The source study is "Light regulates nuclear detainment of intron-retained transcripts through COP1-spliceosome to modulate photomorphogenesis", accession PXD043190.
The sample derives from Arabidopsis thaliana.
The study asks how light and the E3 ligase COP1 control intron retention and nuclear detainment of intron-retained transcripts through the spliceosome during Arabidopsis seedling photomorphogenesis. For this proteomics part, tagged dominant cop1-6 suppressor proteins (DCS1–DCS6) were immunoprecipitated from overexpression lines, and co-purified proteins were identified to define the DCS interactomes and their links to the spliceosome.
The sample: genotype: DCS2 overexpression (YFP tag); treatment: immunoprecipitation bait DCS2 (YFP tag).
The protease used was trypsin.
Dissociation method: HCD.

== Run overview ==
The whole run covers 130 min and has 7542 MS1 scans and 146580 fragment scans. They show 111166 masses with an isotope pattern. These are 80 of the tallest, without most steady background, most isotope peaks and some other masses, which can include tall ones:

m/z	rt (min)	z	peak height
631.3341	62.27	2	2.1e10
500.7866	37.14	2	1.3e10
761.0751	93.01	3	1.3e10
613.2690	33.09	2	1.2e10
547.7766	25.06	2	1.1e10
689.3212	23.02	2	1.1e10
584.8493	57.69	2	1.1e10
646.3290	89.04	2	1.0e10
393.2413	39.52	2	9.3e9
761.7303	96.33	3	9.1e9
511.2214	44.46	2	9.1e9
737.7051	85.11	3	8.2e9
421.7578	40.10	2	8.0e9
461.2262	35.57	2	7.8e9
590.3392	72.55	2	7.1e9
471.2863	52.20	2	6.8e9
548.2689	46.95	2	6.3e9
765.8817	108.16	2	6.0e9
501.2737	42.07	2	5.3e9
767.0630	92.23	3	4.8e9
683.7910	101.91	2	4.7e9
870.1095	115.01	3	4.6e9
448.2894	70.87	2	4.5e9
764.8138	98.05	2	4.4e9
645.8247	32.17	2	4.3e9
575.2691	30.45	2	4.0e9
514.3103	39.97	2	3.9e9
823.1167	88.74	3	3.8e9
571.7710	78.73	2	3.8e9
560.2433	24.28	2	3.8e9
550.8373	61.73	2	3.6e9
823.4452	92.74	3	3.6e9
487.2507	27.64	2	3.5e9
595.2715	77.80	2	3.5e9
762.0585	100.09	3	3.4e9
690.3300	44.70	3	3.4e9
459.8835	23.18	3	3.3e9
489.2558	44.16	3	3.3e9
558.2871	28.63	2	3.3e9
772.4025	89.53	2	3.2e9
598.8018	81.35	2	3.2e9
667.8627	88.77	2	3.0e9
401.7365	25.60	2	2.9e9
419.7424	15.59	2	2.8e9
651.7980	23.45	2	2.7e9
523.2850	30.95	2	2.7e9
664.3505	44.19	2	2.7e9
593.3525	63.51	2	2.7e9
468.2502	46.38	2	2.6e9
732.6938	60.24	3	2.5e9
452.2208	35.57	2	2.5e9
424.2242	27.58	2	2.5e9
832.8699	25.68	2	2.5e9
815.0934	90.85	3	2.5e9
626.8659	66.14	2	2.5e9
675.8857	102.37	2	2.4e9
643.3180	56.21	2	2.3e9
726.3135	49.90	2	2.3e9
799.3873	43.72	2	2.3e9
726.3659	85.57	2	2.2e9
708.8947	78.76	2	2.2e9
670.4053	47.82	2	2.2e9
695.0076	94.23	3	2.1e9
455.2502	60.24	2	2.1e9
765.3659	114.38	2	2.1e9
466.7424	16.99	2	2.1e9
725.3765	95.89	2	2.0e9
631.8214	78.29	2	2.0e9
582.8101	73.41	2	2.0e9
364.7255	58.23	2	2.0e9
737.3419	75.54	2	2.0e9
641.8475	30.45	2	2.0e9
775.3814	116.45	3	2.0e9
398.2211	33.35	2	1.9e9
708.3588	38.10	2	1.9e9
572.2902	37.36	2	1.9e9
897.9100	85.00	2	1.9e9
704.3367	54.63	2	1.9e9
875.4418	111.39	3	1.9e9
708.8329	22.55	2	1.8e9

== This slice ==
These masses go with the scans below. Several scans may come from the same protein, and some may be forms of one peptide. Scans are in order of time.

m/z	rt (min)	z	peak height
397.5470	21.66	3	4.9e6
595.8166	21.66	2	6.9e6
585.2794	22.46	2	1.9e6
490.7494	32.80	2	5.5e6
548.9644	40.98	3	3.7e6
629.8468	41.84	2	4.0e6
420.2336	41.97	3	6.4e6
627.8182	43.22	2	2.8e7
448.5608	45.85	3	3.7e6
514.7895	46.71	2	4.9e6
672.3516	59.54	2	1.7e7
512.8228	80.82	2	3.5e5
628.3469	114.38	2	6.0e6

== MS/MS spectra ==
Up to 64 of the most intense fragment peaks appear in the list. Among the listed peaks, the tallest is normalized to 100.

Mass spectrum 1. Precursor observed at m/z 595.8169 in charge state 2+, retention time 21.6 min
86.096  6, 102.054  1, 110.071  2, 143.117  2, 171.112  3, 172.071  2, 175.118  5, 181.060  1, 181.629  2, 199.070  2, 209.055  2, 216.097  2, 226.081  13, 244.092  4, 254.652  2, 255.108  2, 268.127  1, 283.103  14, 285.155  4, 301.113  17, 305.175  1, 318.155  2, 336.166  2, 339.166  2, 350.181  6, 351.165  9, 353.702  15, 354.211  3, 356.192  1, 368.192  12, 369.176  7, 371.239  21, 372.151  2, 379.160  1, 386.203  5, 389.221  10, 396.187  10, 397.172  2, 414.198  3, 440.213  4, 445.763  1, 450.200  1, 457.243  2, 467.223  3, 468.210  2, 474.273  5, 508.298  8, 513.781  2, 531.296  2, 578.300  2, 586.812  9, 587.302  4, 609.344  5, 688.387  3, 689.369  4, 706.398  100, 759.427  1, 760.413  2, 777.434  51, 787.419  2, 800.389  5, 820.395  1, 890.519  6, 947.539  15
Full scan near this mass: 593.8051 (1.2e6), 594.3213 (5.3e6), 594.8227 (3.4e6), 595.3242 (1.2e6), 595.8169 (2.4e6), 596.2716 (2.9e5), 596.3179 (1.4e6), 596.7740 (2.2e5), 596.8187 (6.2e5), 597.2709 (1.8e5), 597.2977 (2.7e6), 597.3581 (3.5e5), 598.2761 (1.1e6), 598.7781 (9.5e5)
Top hit: ENGLAPTHPVR [very high, 99%]
Peaks accounted for: y6 (706.398) | y7 (777.434) | y3 (371.239) | b3 (301.113) | y9 (947.539) | y6++ (353.702) | b3-H2O (283.103) | b2-H2O (226.081) | b4-H2O (396.187) | y7++ (389.221) | precursor-H2O++ (586.812) | y4 (508.298) | y8 (890.519) | L/I immonium (86.096) | y1 (175.118) | y5 (609.344) | a4 (386.203) | y9++ (474.273) | b2 (244.092) | internal NGL (285.155) | y6-NH3 (689.369) | precursor-NH3++ (587.302) | b4 (414.198) | y6-H2O (688.387) | y3-NH3 (354.211) | b5-H2O (467.223) | internal GL (171.112) | y10++ (531.296) | H immonium (110.071) | internal GL-CO (143.117) | b4-NH3 (397.172) | internal PTH (336.166) | internal NG (172.071) | b5-NH3 (468.210) | y7-NH3 (760.413) | internal PTH-H2O (318.155) | a2 (216.097) | internal NGLA (356.192) | a1 (102.054) | y7-H2O (759.427) | b8 (820.395) | y8++ (445.763) | y5++ (305.175)

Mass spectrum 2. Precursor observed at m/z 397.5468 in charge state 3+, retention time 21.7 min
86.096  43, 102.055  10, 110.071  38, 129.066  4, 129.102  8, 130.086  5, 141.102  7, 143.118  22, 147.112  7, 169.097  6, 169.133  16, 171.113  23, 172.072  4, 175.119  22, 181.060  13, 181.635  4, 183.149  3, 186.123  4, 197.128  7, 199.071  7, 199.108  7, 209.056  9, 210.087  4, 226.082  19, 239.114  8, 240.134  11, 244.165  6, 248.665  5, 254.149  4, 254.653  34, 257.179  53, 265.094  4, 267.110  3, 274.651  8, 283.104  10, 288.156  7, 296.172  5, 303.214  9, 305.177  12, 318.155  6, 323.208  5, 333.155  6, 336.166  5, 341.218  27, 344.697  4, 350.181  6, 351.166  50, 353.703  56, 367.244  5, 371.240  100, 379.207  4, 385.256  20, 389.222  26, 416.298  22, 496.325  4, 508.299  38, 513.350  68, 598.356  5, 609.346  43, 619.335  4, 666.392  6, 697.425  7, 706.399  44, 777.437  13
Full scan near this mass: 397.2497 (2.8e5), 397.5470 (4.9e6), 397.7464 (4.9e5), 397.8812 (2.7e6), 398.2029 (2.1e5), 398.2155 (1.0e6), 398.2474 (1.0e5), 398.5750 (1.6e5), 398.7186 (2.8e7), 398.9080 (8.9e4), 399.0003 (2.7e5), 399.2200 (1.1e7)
The same neutral mass as scan 1, in a different charge state and at about the same time. The peaks in common include that scan's y3, y4, y5, y5++, y6, y6++, y7 and y7++.
Top hit: ENGLAPTHPVR [very high, 99%]
Peaks accounted for: y3 (371.240) | y6++ (353.703) | y6 (706.399) | y5 (609.346) | L/I immonium (86.096) | H immonium (110.071) | y4 (508.299) | y4++ (254.653) | y7++ (389.222) | internal GL (171.113) | internal GL-CO (143.118) | y1 (175.119) | b2-H2O (226.082) | internal PV-CO (169.133) | y7 (777.437) | y5++ (305.177) | b3-H2O (283.104) | a1 (102.055) | internal TH (239.114) | internal AP-CO (141.102) | internal PT (199.108) | internal PV (197.128) | internal PTH-H2O (318.155) | internal AP (169.097) | internal PTH (336.166) | y5-H2O++ (296.172) | y3++ (186.123) | y6-H2O++ (344.697) | internal NG (172.072)

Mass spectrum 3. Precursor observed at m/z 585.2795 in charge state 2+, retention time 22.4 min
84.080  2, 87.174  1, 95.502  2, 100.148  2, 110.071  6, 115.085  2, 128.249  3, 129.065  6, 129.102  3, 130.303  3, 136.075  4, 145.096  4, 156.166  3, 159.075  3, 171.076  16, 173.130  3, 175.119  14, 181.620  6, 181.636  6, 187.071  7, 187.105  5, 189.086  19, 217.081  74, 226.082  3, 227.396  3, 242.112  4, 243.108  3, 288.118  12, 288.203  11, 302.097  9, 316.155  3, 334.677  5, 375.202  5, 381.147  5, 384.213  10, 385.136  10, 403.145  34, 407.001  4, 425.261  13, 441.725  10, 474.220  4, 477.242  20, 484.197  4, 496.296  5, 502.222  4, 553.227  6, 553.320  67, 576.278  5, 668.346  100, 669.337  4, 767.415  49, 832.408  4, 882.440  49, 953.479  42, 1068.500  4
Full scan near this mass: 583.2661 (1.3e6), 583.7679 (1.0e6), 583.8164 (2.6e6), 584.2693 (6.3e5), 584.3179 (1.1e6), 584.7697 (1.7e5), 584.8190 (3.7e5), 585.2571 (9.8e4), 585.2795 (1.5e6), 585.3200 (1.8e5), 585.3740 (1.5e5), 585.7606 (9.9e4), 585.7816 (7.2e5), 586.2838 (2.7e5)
Top hit: TDADVDGAHIR [very high, 99%]
Peaks accounted for: y6 (668.346) | b2 (217.081) | y5 (553.320) | y8 (882.440) | y7 (767.415) | y9 (953.479) | b4 (403.145) | y9++ (477.242) | a2 (189.086) | y1 (175.119) | y3 (425.261) | b3 (288.118) | y2 (288.203) | b4-H2O (385.136) | y8++ (441.725) | y7++ (384.213) | internal DAD (302.097) | internal DA (187.071) | H immonium (110.071) | internal GA (129.065) | y6++ (334.677) | y7-H2O++ (375.202) | precursor-H2O++ (576.278) | y4 (496.296) | y10 (1068.500) | internal DA-CO (159.075)

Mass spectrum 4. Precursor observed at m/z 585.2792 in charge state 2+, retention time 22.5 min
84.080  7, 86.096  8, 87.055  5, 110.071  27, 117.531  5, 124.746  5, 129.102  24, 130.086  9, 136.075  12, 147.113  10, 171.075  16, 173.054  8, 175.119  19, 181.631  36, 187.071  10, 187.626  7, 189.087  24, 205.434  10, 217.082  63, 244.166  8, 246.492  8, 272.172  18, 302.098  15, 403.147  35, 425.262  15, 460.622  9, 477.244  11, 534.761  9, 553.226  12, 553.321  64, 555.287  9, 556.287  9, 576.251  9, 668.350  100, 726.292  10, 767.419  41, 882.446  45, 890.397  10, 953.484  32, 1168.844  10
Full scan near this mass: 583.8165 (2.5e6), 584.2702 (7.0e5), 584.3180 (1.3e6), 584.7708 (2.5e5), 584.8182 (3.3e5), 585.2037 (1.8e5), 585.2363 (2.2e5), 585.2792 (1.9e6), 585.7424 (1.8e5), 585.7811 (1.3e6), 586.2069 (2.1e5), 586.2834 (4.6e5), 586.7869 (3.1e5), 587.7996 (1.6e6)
Same precursor as scan 3 and at about the same time. Recurring here: scan 3's y1, y3, y5, y6, y7, y8, y9 and y9++.
Top hit: TDADVDGAHIR [very high, 99%]
Peaks accounted for: y6 (668.350) | y5 (553.321) | b2 (217.082) | y8 (882.446) | y7 (767.419) | b4 (403.147) | y9 (953.484) | H immonium (110.071) | a2 (189.087) | y1 (175.119) | internal DAD (302.098) | y3 (425.262) | y9++ (477.244) | internal DA (187.071) | y10++ (534.761) | L/I immonium (86.096)

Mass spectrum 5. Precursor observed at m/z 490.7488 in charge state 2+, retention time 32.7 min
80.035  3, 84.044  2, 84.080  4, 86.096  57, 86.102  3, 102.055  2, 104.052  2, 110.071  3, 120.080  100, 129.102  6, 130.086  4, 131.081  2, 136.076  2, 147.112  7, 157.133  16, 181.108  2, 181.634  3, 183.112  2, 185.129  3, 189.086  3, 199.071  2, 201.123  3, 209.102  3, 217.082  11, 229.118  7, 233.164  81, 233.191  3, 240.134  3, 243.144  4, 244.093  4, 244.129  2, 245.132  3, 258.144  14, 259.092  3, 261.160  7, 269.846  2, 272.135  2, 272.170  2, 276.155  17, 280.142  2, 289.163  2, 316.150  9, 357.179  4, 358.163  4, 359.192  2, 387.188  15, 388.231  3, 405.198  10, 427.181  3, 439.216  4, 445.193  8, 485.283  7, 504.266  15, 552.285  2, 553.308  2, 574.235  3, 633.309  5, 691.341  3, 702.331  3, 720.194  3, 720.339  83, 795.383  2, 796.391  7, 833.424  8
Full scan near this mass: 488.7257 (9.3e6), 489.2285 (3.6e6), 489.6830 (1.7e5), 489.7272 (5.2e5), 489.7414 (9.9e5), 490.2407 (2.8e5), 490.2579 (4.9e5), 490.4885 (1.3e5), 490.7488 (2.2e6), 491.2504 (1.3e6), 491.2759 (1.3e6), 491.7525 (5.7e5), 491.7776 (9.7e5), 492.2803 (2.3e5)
Top hit: FISEVEEK [very high, 99%]
Peaks accounted for: F immonium (120.080) | y6 (720.339) | a2 (233.164) | L/I immonium (86.096) | y2 (276.155) | y3-H2O (387.188) | y4 (504.266) | y2-H2O (258.144) | internal SE (217.082) | y3 (405.198) | internal SEV (316.150) | y7 (833.424) | internal SEVE (445.193) | y1 (147.112) | b2 (261.160) | internal EV (229.118) | y1-H2O (129.102) | y5 (633.309) | K-NH3 immonium (84.080) | y1-NH3 (130.086) | internal EVE (358.163) | internal SE-CO (189.086) | internal IS (201.123) | internal EE (259.092) | y6-H2O (702.331) | E immonium (102.055) | internal IS-H2O (183.112) | E-H2O immonium (84.044) | internal SE-H2O (199.071)

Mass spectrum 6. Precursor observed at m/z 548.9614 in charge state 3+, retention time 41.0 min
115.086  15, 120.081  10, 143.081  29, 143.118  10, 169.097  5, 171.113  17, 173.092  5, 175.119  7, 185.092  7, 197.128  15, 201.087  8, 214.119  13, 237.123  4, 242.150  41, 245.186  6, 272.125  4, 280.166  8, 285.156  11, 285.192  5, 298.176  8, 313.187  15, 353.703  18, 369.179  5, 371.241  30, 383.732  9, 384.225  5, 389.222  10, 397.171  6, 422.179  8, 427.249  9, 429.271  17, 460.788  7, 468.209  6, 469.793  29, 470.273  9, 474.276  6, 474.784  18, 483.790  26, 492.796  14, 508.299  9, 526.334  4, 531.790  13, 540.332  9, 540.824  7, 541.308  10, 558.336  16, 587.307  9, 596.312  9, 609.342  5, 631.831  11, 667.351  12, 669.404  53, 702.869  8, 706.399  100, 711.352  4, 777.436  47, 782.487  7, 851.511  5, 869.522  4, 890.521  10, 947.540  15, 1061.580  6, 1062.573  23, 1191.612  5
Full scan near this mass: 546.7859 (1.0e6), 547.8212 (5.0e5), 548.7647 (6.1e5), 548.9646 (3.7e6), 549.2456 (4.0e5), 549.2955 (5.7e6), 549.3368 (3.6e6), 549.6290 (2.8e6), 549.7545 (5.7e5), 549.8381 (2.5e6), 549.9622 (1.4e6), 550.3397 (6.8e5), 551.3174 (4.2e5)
Compared with scan 1, the neutral mass is about 454.24 Da heavier. Recurring here: that scan's y5, y6, y6++, y7, y7++, y8, y9 and y9++.
Top hit: AAVAAAENGLAPTHPVR [high, 90%]
Peaks accounted for: y6 (706.399) | y7 (777.436) | b3 (242.150) | y3 (371.241) | b2 (143.081) | y6++ (353.703) | internal AV (171.113) | a2 (115.086) | b4 (313.187) | y9 (947.540) | internal PV (197.128) | internal AAA (214.119) | internal NGL (285.156) | y7++ (389.222) | y8 (890.521) | internal AV-CO (143.118) | y4 (508.299) | y11-NH3++ (587.307) | internal AE (201.087) | y1 (175.119) | y10 (1061.580) | y9++ (474.276) | internal AP (169.097) | b5 (384.225) | a4 (285.192) | internal AE-CO (173.092) | y5 (609.342) | internal AAE (272.125)

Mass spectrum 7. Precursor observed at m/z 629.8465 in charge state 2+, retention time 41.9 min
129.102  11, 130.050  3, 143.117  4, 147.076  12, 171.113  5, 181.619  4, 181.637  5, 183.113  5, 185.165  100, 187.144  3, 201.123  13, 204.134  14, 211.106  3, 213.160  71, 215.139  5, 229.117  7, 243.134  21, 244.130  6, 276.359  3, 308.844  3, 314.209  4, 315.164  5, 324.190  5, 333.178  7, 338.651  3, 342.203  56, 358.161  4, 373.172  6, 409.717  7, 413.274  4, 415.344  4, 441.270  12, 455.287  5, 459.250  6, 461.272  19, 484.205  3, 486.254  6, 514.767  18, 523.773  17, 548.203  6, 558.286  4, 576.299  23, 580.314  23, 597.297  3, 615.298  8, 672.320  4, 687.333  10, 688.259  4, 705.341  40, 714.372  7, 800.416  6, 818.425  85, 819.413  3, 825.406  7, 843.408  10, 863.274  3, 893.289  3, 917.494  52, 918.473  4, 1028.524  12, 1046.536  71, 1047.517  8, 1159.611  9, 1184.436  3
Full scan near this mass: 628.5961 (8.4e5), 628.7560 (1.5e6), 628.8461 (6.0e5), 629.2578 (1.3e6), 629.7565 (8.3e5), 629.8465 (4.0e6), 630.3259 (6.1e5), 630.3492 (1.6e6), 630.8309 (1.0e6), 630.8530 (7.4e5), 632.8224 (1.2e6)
Top hit: VLEVLEDKEGK [very high, 99%]
Peaks accounted for: a2 (185.165) | y7 (818.425) | b2 (213.160) | y9 (1046.536) | b3 (342.203) | y8 (917.494) | y6 (705.341) | y10++ (580.314) | y5 (576.299) | internal LE (243.134) | y4 (461.272) | y9-H2O++ (514.767) | y9++ (523.773) | y2 (204.134) | internal EV-CO (201.123) | b4 (441.270) | y9-H2O (1028.524) | y1-H2O (129.102) | y6-H2O (687.333) | y10 (1159.611) | y3 (333.178) | y7++ (409.717) | internal EV (229.117) | y8++ (459.250) | internal EDK (373.172) | y7-H2O (800.416) | internal LEDK (486.254) | internal DK (244.130) | y3-H2O (315.164) | internal LEVL (455.287) | b3-H2O (324.190) | internal LE-CO (215.139) | internal LED (358.161) | a3 (314.209) | a4 (413.274) | y5-H2O (558.286) | internal EV-H2O (211.106)

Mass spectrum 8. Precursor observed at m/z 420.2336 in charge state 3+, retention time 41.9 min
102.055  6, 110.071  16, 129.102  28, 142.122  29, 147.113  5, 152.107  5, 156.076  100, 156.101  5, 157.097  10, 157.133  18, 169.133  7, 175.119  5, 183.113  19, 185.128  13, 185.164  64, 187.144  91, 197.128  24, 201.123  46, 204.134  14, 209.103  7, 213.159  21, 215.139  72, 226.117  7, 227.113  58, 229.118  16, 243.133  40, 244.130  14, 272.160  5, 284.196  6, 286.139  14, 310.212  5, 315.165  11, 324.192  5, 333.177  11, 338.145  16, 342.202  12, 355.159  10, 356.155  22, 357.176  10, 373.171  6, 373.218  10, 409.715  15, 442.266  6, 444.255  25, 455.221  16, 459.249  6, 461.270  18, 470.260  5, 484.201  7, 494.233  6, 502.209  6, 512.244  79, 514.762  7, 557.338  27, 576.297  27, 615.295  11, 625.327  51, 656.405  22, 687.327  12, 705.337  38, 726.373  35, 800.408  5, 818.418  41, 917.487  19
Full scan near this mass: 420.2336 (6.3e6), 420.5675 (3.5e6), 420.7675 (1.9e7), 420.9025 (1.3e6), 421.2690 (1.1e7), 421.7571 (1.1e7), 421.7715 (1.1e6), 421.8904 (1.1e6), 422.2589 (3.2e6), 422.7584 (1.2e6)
Same neutral mass as scan 7, in a different charge state and at about the same time. Recurring here: scan 7's y3, y4, y5, y6, y7, y7++, y8 and y8++.
Top hit: VLEVLEDKEGK [very high, 99%]
Peaks accounted for: a2 (185.164) | y7 (818.418) | y6 (705.337) | y1-H2O (129.102) | y5 (576.297) | b2 (213.159) | y8 (917.487) | y4 (461.270) | y7++ (409.715) | y2 (204.134) | y6-H2O (687.327) | b3 (342.202) | y3-H2O (315.165) | y3 (333.177) | internal EDK-H2O (355.159) | y9-H2O++ (514.762) | y8++ (459.249) | E immonium (102.055) | internal EDK (373.171) | internal EDKE (502.209) | y1 (147.113) | b3-H2O (324.192) | y7-H2O (800.408)

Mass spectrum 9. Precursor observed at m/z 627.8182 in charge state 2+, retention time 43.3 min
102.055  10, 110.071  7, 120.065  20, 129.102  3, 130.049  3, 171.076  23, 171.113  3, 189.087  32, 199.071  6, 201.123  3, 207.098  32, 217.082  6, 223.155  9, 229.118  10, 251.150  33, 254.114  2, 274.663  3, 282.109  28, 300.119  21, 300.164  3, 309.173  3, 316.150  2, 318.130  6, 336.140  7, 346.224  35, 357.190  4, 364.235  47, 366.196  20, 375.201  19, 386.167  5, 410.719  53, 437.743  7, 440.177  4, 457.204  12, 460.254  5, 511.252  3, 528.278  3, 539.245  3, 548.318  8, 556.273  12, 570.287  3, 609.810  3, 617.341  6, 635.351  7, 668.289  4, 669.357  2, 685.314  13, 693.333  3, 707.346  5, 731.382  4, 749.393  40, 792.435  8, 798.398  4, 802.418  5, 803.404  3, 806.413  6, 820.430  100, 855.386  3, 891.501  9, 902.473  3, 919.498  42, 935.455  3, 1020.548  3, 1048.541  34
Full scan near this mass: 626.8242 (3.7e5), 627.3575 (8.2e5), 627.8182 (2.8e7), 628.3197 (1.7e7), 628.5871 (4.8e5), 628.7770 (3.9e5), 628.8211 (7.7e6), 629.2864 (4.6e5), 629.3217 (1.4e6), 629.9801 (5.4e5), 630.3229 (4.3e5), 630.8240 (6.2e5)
Top hit: HLIPSSNAVEST [very high, 99%]
Peaks accounted for: b8 (820.430) | b8++ (410.719) | b3 (364.235) | b9 (919.498) | b7 (749.393) | b3-H2O (346.224) | b10 (1048.541) | b2 (251.150) | y2 (207.098) | y2-H2O (189.087) | y1 (120.065) | b7-H2O++ (366.196) | b7++ (375.201) | internal PSSNA (457.204) | internal PSSNAV (556.273) | internal VE (229.118) | y1-H2O (102.055) | a2 (223.155) | a9 (891.501) | a8 (792.435) | b5 (548.318) | b6 (635.351) | H immonium (110.071) | y3 (336.140) | b6-H2O (617.341) | y3-H2O (318.130) | internal ES-H2O (199.071) | internal ES (217.082) | b9++ (460.254) | internal PSSN (386.167) | b8-H2O (802.418) | b7-H2O (731.382) | a10 (1020.548) | internal AV (171.113) | b8-NH3 (803.404) | b6-H2O++ (309.173) | internal VE-CO (201.123) | b9-NH3 (902.473) | internal VES (316.150)

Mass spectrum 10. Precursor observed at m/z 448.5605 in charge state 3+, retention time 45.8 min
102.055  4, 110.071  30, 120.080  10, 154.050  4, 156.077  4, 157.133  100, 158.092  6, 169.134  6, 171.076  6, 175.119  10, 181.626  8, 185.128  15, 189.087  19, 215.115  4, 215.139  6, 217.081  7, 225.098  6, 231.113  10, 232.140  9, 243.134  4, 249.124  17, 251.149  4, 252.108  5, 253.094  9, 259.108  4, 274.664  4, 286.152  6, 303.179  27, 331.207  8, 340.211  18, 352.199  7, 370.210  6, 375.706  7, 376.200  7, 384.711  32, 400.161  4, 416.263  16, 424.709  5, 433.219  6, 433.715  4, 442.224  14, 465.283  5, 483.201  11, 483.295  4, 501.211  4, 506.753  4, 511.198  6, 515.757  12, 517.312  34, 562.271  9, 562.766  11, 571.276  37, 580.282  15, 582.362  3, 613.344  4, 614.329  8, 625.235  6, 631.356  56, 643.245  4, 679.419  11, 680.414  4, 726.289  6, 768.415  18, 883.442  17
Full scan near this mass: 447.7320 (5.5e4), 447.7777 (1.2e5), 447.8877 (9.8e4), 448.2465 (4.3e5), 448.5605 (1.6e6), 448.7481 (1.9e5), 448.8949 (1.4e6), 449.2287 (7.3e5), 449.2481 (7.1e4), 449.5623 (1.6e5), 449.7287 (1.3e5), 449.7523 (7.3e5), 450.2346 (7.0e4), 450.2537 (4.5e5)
Top hit: AIEFDHNTIAGR [very high, 99%]
Peaks accounted for: a2 (157.133) | y6 (631.356) | y10-H2O++ (571.276) | y5 (517.312) | y7++ (384.711) | H immonium (110.071) | y3 (303.179) | y7 (768.415) | y8 (883.442) | y4 (416.263) | b2 (185.128) | y10++ (580.282) | y8++ (442.224) | y9++ (515.757) | y1 (175.119) | F immonium (120.080) | y2 (232.140) | internal DH (253.094) | y6-NH3 (614.329) | y7-NH3++ (376.200) | y7-H2O++ (375.706) | y8-H2O++ (433.219) | internal DH-CO (225.098) | y3-NH3 (286.152) | internal TI (215.139) | y1-NH3 (158.092) | internal HN (252.108) | y6-H2O (613.344) | internal FDH (400.161) | y8-NH3++ (433.715) | y9-H2O++ (506.753) | y2-NH3 (215.115) | internal IE (243.134) | E immonium (102.055)

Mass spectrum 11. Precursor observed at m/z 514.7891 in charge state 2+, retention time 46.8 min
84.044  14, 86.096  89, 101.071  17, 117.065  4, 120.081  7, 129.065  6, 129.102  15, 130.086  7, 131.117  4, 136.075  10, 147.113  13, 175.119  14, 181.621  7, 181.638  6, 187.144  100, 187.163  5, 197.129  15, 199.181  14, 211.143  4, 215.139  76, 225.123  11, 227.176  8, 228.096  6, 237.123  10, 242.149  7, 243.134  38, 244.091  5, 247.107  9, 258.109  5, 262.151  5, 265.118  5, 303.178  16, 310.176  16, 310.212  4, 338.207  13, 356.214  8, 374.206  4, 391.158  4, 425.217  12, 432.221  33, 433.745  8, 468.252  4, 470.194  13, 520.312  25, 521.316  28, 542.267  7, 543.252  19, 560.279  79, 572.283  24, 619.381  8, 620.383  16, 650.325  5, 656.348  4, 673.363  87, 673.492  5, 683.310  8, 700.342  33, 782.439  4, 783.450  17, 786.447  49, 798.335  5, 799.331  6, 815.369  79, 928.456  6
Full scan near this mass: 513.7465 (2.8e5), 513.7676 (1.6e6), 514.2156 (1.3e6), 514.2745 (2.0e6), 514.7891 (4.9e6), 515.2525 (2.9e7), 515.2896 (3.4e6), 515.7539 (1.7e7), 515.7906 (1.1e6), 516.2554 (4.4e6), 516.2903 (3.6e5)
Top hit: ELLLQEGAR [very high, 99%]
Peaks accounted for: L/I immonium (86.096) | y6 (673.363) | y5 (560.279) | a2 (215.139) | y7 (786.447) | b2 (243.134) | y4 (432.221) | y5-NH3 (543.252) | Q immonium (101.071) | y3 (303.178) | E-H2O immonium (84.044) | internal LL-CO (199.181) | y1 (175.119) | b3-H2O (338.207) | b2-H2O (225.123) | internal LL (227.176) | b3 (356.214) | internal LQ (242.149) | y5-H2O (542.267) | internal GA (129.065) | internal QE (258.109)

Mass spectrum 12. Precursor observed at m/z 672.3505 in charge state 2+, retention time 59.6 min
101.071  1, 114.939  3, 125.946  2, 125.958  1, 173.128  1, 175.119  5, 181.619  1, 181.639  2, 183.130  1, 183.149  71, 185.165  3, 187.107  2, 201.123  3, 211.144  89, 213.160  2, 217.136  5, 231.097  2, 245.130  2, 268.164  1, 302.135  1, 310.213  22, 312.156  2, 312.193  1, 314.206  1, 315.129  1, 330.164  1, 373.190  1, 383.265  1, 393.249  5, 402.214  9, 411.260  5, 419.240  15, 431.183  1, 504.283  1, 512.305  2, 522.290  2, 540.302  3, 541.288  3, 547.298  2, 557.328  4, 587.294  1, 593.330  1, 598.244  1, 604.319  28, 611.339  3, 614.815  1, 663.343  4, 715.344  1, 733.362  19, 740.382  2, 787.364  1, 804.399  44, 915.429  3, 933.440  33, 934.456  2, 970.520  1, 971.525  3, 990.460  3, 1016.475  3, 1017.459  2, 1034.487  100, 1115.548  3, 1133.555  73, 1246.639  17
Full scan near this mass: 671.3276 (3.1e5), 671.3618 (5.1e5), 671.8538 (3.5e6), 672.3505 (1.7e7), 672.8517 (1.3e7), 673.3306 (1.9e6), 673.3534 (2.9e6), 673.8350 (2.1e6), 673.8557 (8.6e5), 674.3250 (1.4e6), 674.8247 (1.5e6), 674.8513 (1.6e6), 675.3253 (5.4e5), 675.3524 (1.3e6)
Top hit: PLVTEAEGQPFR [very high, 99%]
Peaks accounted for: y9 (1034.487) | b2 (211.144) | y10 (1133.555) | a2 (183.149) | y7 (804.399) | y8 (933.440) | y5 (604.319) | b3 (310.213) | y6 (733.362) | y11 (1246.639) | y3 (419.240) | y3-NH3 (402.214) | y1 (175.119) | b4-H2O (393.249) | b4 (411.260) | precursor-H2O++ (663.343) | y9-H2O (1016.475) | internal LV-CO (185.165) | b5 (540.302) | internal VT (201.123) | y8-H2O (915.429) | y10-H2O (1115.548) | b6 (611.339) | internal LV (213.160) | internal TE (231.097) | y4 (547.298) | b5-H2O (522.290) | b7 (740.382) | y9-NH3 (1017.459) | internal PF (245.130) | a5 (512.305) | internal VTE-H2O (312.156) | internal TEA (302.135) | b6-H2O (593.330) | internal LVT (314.206) | Q immonium (101.071) | internal VT-CO (173.128) | y6-H2O (715.344) | a4 (383.265) | internal EGQ (315.129) | y11-H2O++ (614.815) | y5-NH3 (587.294) | internal VTE (330.164)

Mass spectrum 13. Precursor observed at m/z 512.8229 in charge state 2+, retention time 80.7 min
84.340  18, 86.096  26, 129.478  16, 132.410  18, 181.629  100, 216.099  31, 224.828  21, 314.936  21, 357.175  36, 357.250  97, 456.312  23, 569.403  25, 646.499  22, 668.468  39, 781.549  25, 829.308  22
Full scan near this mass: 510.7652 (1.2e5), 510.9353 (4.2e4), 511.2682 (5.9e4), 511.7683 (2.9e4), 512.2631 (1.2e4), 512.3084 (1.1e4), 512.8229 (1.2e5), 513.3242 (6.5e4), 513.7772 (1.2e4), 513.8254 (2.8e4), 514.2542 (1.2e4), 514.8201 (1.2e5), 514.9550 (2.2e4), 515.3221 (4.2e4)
Top hit: NELVLVPLK [very high, 99%]
Peaks accounted for: y3 (357.250) | y6 (668.468) | b3 (357.175) | a2 (216.099) | L/I immonium (86.096) | y7 (781.549) | y5 (569.403) | y4 (456.312)

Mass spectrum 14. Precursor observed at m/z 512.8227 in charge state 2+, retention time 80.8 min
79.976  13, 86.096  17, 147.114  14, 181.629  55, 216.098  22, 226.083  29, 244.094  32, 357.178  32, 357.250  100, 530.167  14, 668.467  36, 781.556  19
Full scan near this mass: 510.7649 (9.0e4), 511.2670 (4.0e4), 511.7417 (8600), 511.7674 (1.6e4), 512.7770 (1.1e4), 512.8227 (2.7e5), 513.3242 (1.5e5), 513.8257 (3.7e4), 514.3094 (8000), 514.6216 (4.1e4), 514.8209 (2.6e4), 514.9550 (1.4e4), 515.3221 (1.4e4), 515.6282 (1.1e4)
The same precursor as scan 13 and at about the same time. Shared peaks include that scan's b3, y3, y6 and y7.
Top hit: NELVLVPLK [high, 95%]
Peaks accounted for: y3 (357.250) | y6 (668.467) | b2 (244.094) | b3 (357.178) | b2-H2O (226.083) | a2 (216.098) | y7 (781.556) | L/I immonium (86.096) | y1 (147.114)

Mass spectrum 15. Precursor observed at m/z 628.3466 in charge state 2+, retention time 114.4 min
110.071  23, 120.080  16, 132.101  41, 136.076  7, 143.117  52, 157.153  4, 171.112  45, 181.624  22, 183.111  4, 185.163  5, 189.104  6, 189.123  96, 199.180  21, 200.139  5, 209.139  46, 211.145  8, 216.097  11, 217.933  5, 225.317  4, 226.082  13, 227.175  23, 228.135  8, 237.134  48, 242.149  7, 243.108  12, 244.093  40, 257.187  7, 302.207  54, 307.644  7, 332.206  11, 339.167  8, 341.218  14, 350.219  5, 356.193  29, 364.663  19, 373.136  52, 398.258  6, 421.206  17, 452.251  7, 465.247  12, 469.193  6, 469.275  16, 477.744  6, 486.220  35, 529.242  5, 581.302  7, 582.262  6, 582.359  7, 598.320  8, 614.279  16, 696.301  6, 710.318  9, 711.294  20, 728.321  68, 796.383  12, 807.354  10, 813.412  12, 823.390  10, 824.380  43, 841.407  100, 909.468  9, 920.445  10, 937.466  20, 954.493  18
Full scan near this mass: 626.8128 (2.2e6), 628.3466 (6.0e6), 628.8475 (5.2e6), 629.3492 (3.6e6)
Top hit: NEEIQNLILGL [very high, 99%]
Peaks accounted for: b7 (841.407) | y2 (189.123) | b6 (728.321) | y3 (302.207) | b3 (373.136) | y2-H2O (171.112) | b7-NH3 (824.380) | y1 (132.101) | b2 (244.093) | b4 (486.220) | internal IQN (356.193) | internal LI (227.175) | internal LI-CO (199.180) | b8-NH3 (937.466) | b6-NH3 (711.294) | b8 (954.493) | internal IQNL (469.275) | b5 (614.279) | internal NLI (341.218) | b2-H2O (226.082) | a7 (813.412) | internal QN (243.108) | a2 (216.097) | b7-H2O (823.390) | internal NL (228.135) | internal IQ (242.149) | b4-NH3 (469.193) | internal NL-CO (200.139)

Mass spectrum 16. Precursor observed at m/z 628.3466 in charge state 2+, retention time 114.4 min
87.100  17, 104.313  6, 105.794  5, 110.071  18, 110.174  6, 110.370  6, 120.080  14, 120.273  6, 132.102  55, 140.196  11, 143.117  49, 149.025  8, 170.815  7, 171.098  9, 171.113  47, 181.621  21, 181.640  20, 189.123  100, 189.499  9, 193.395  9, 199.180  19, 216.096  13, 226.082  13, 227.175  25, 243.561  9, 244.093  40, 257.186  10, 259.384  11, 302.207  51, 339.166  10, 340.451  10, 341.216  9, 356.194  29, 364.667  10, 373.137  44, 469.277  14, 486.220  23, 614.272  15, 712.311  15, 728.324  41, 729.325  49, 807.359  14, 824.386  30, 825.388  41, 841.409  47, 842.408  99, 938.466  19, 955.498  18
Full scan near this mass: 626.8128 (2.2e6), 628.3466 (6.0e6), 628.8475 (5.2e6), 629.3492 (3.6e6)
Same precursor as scan 15 and at about the same time. Shared peaks include that scan's b3, b4, b5, b6, b7, y1, y2 and y3.
Top hit: NEEIQNLILGL [very high, 99%]
Peaks accounted for: y2 (189.123) | y1 (132.102) | y3 (302.207) | b7 (841.409) | y2-H2O (171.113) | b3 (373.137) | b6 (728.324) | b2 (244.093) | b7-NH3 (824.386) | internal IQN (356.194) | internal LI (227.175) | b4 (486.220) | internal LI-CO (199.180) | b5 (614.272) | internal IQNL (469.277) | b2-H2O (226.082) | a2 (216.096) | internal NLI (341.216)

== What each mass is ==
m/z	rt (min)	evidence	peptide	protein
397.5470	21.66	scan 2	ENGLAPTHPVR	GRF10
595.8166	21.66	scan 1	ENGLAPTHPVR	GRF10
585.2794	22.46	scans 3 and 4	TDADVDGAHIR	GYRBM (or a close relative)
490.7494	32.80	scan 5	FISEVEEK	SSL10
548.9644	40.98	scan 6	AAVAAAENGLAPTHPVR	GRF10
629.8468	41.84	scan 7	VLEVLEDKEGK	SSL10
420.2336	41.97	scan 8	VLEVLEDKEGK	SSL10
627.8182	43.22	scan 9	HLIPSSNAVEST	GRF10
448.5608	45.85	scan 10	AIEFDHNTIAGR	GYRBM
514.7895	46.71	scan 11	ELLLQEGAR	PAT24
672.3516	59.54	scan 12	PLVTEAEGQPFR	SSL10
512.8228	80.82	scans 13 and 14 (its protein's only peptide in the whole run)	NELVLVPLK	CYP71B36 (rests on one peptide)
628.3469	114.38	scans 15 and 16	NEEIQNLILGL	GYRBM (or a close relative)

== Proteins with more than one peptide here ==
- Scans 1, 2, 6 and 9: 3 peptides of 14-3-3-like protein GF14 epsilon (GRF10, P48347). These scans cover residues 108-119 and 155-171 of its 254 residues.
- Scans 3, 4, 10, 15 and 16: 3 peptides of DNA gyrase subunit B, mitochondrial (GYRBM, Q94BZ7). These scans cover residues 270-281, 559-569 and 592-602 of its 732 residues. 2 of the peptides could also come from a close relative.
- Scans 5, 7, 8 and 12: 3 peptides of Protein STRICTOSIDINE SYNTHASE-LIKE 10 (SSL10, Q4V3D9). These scans cover residues 149-160, 334-344 and 348-355 of its 374 residues.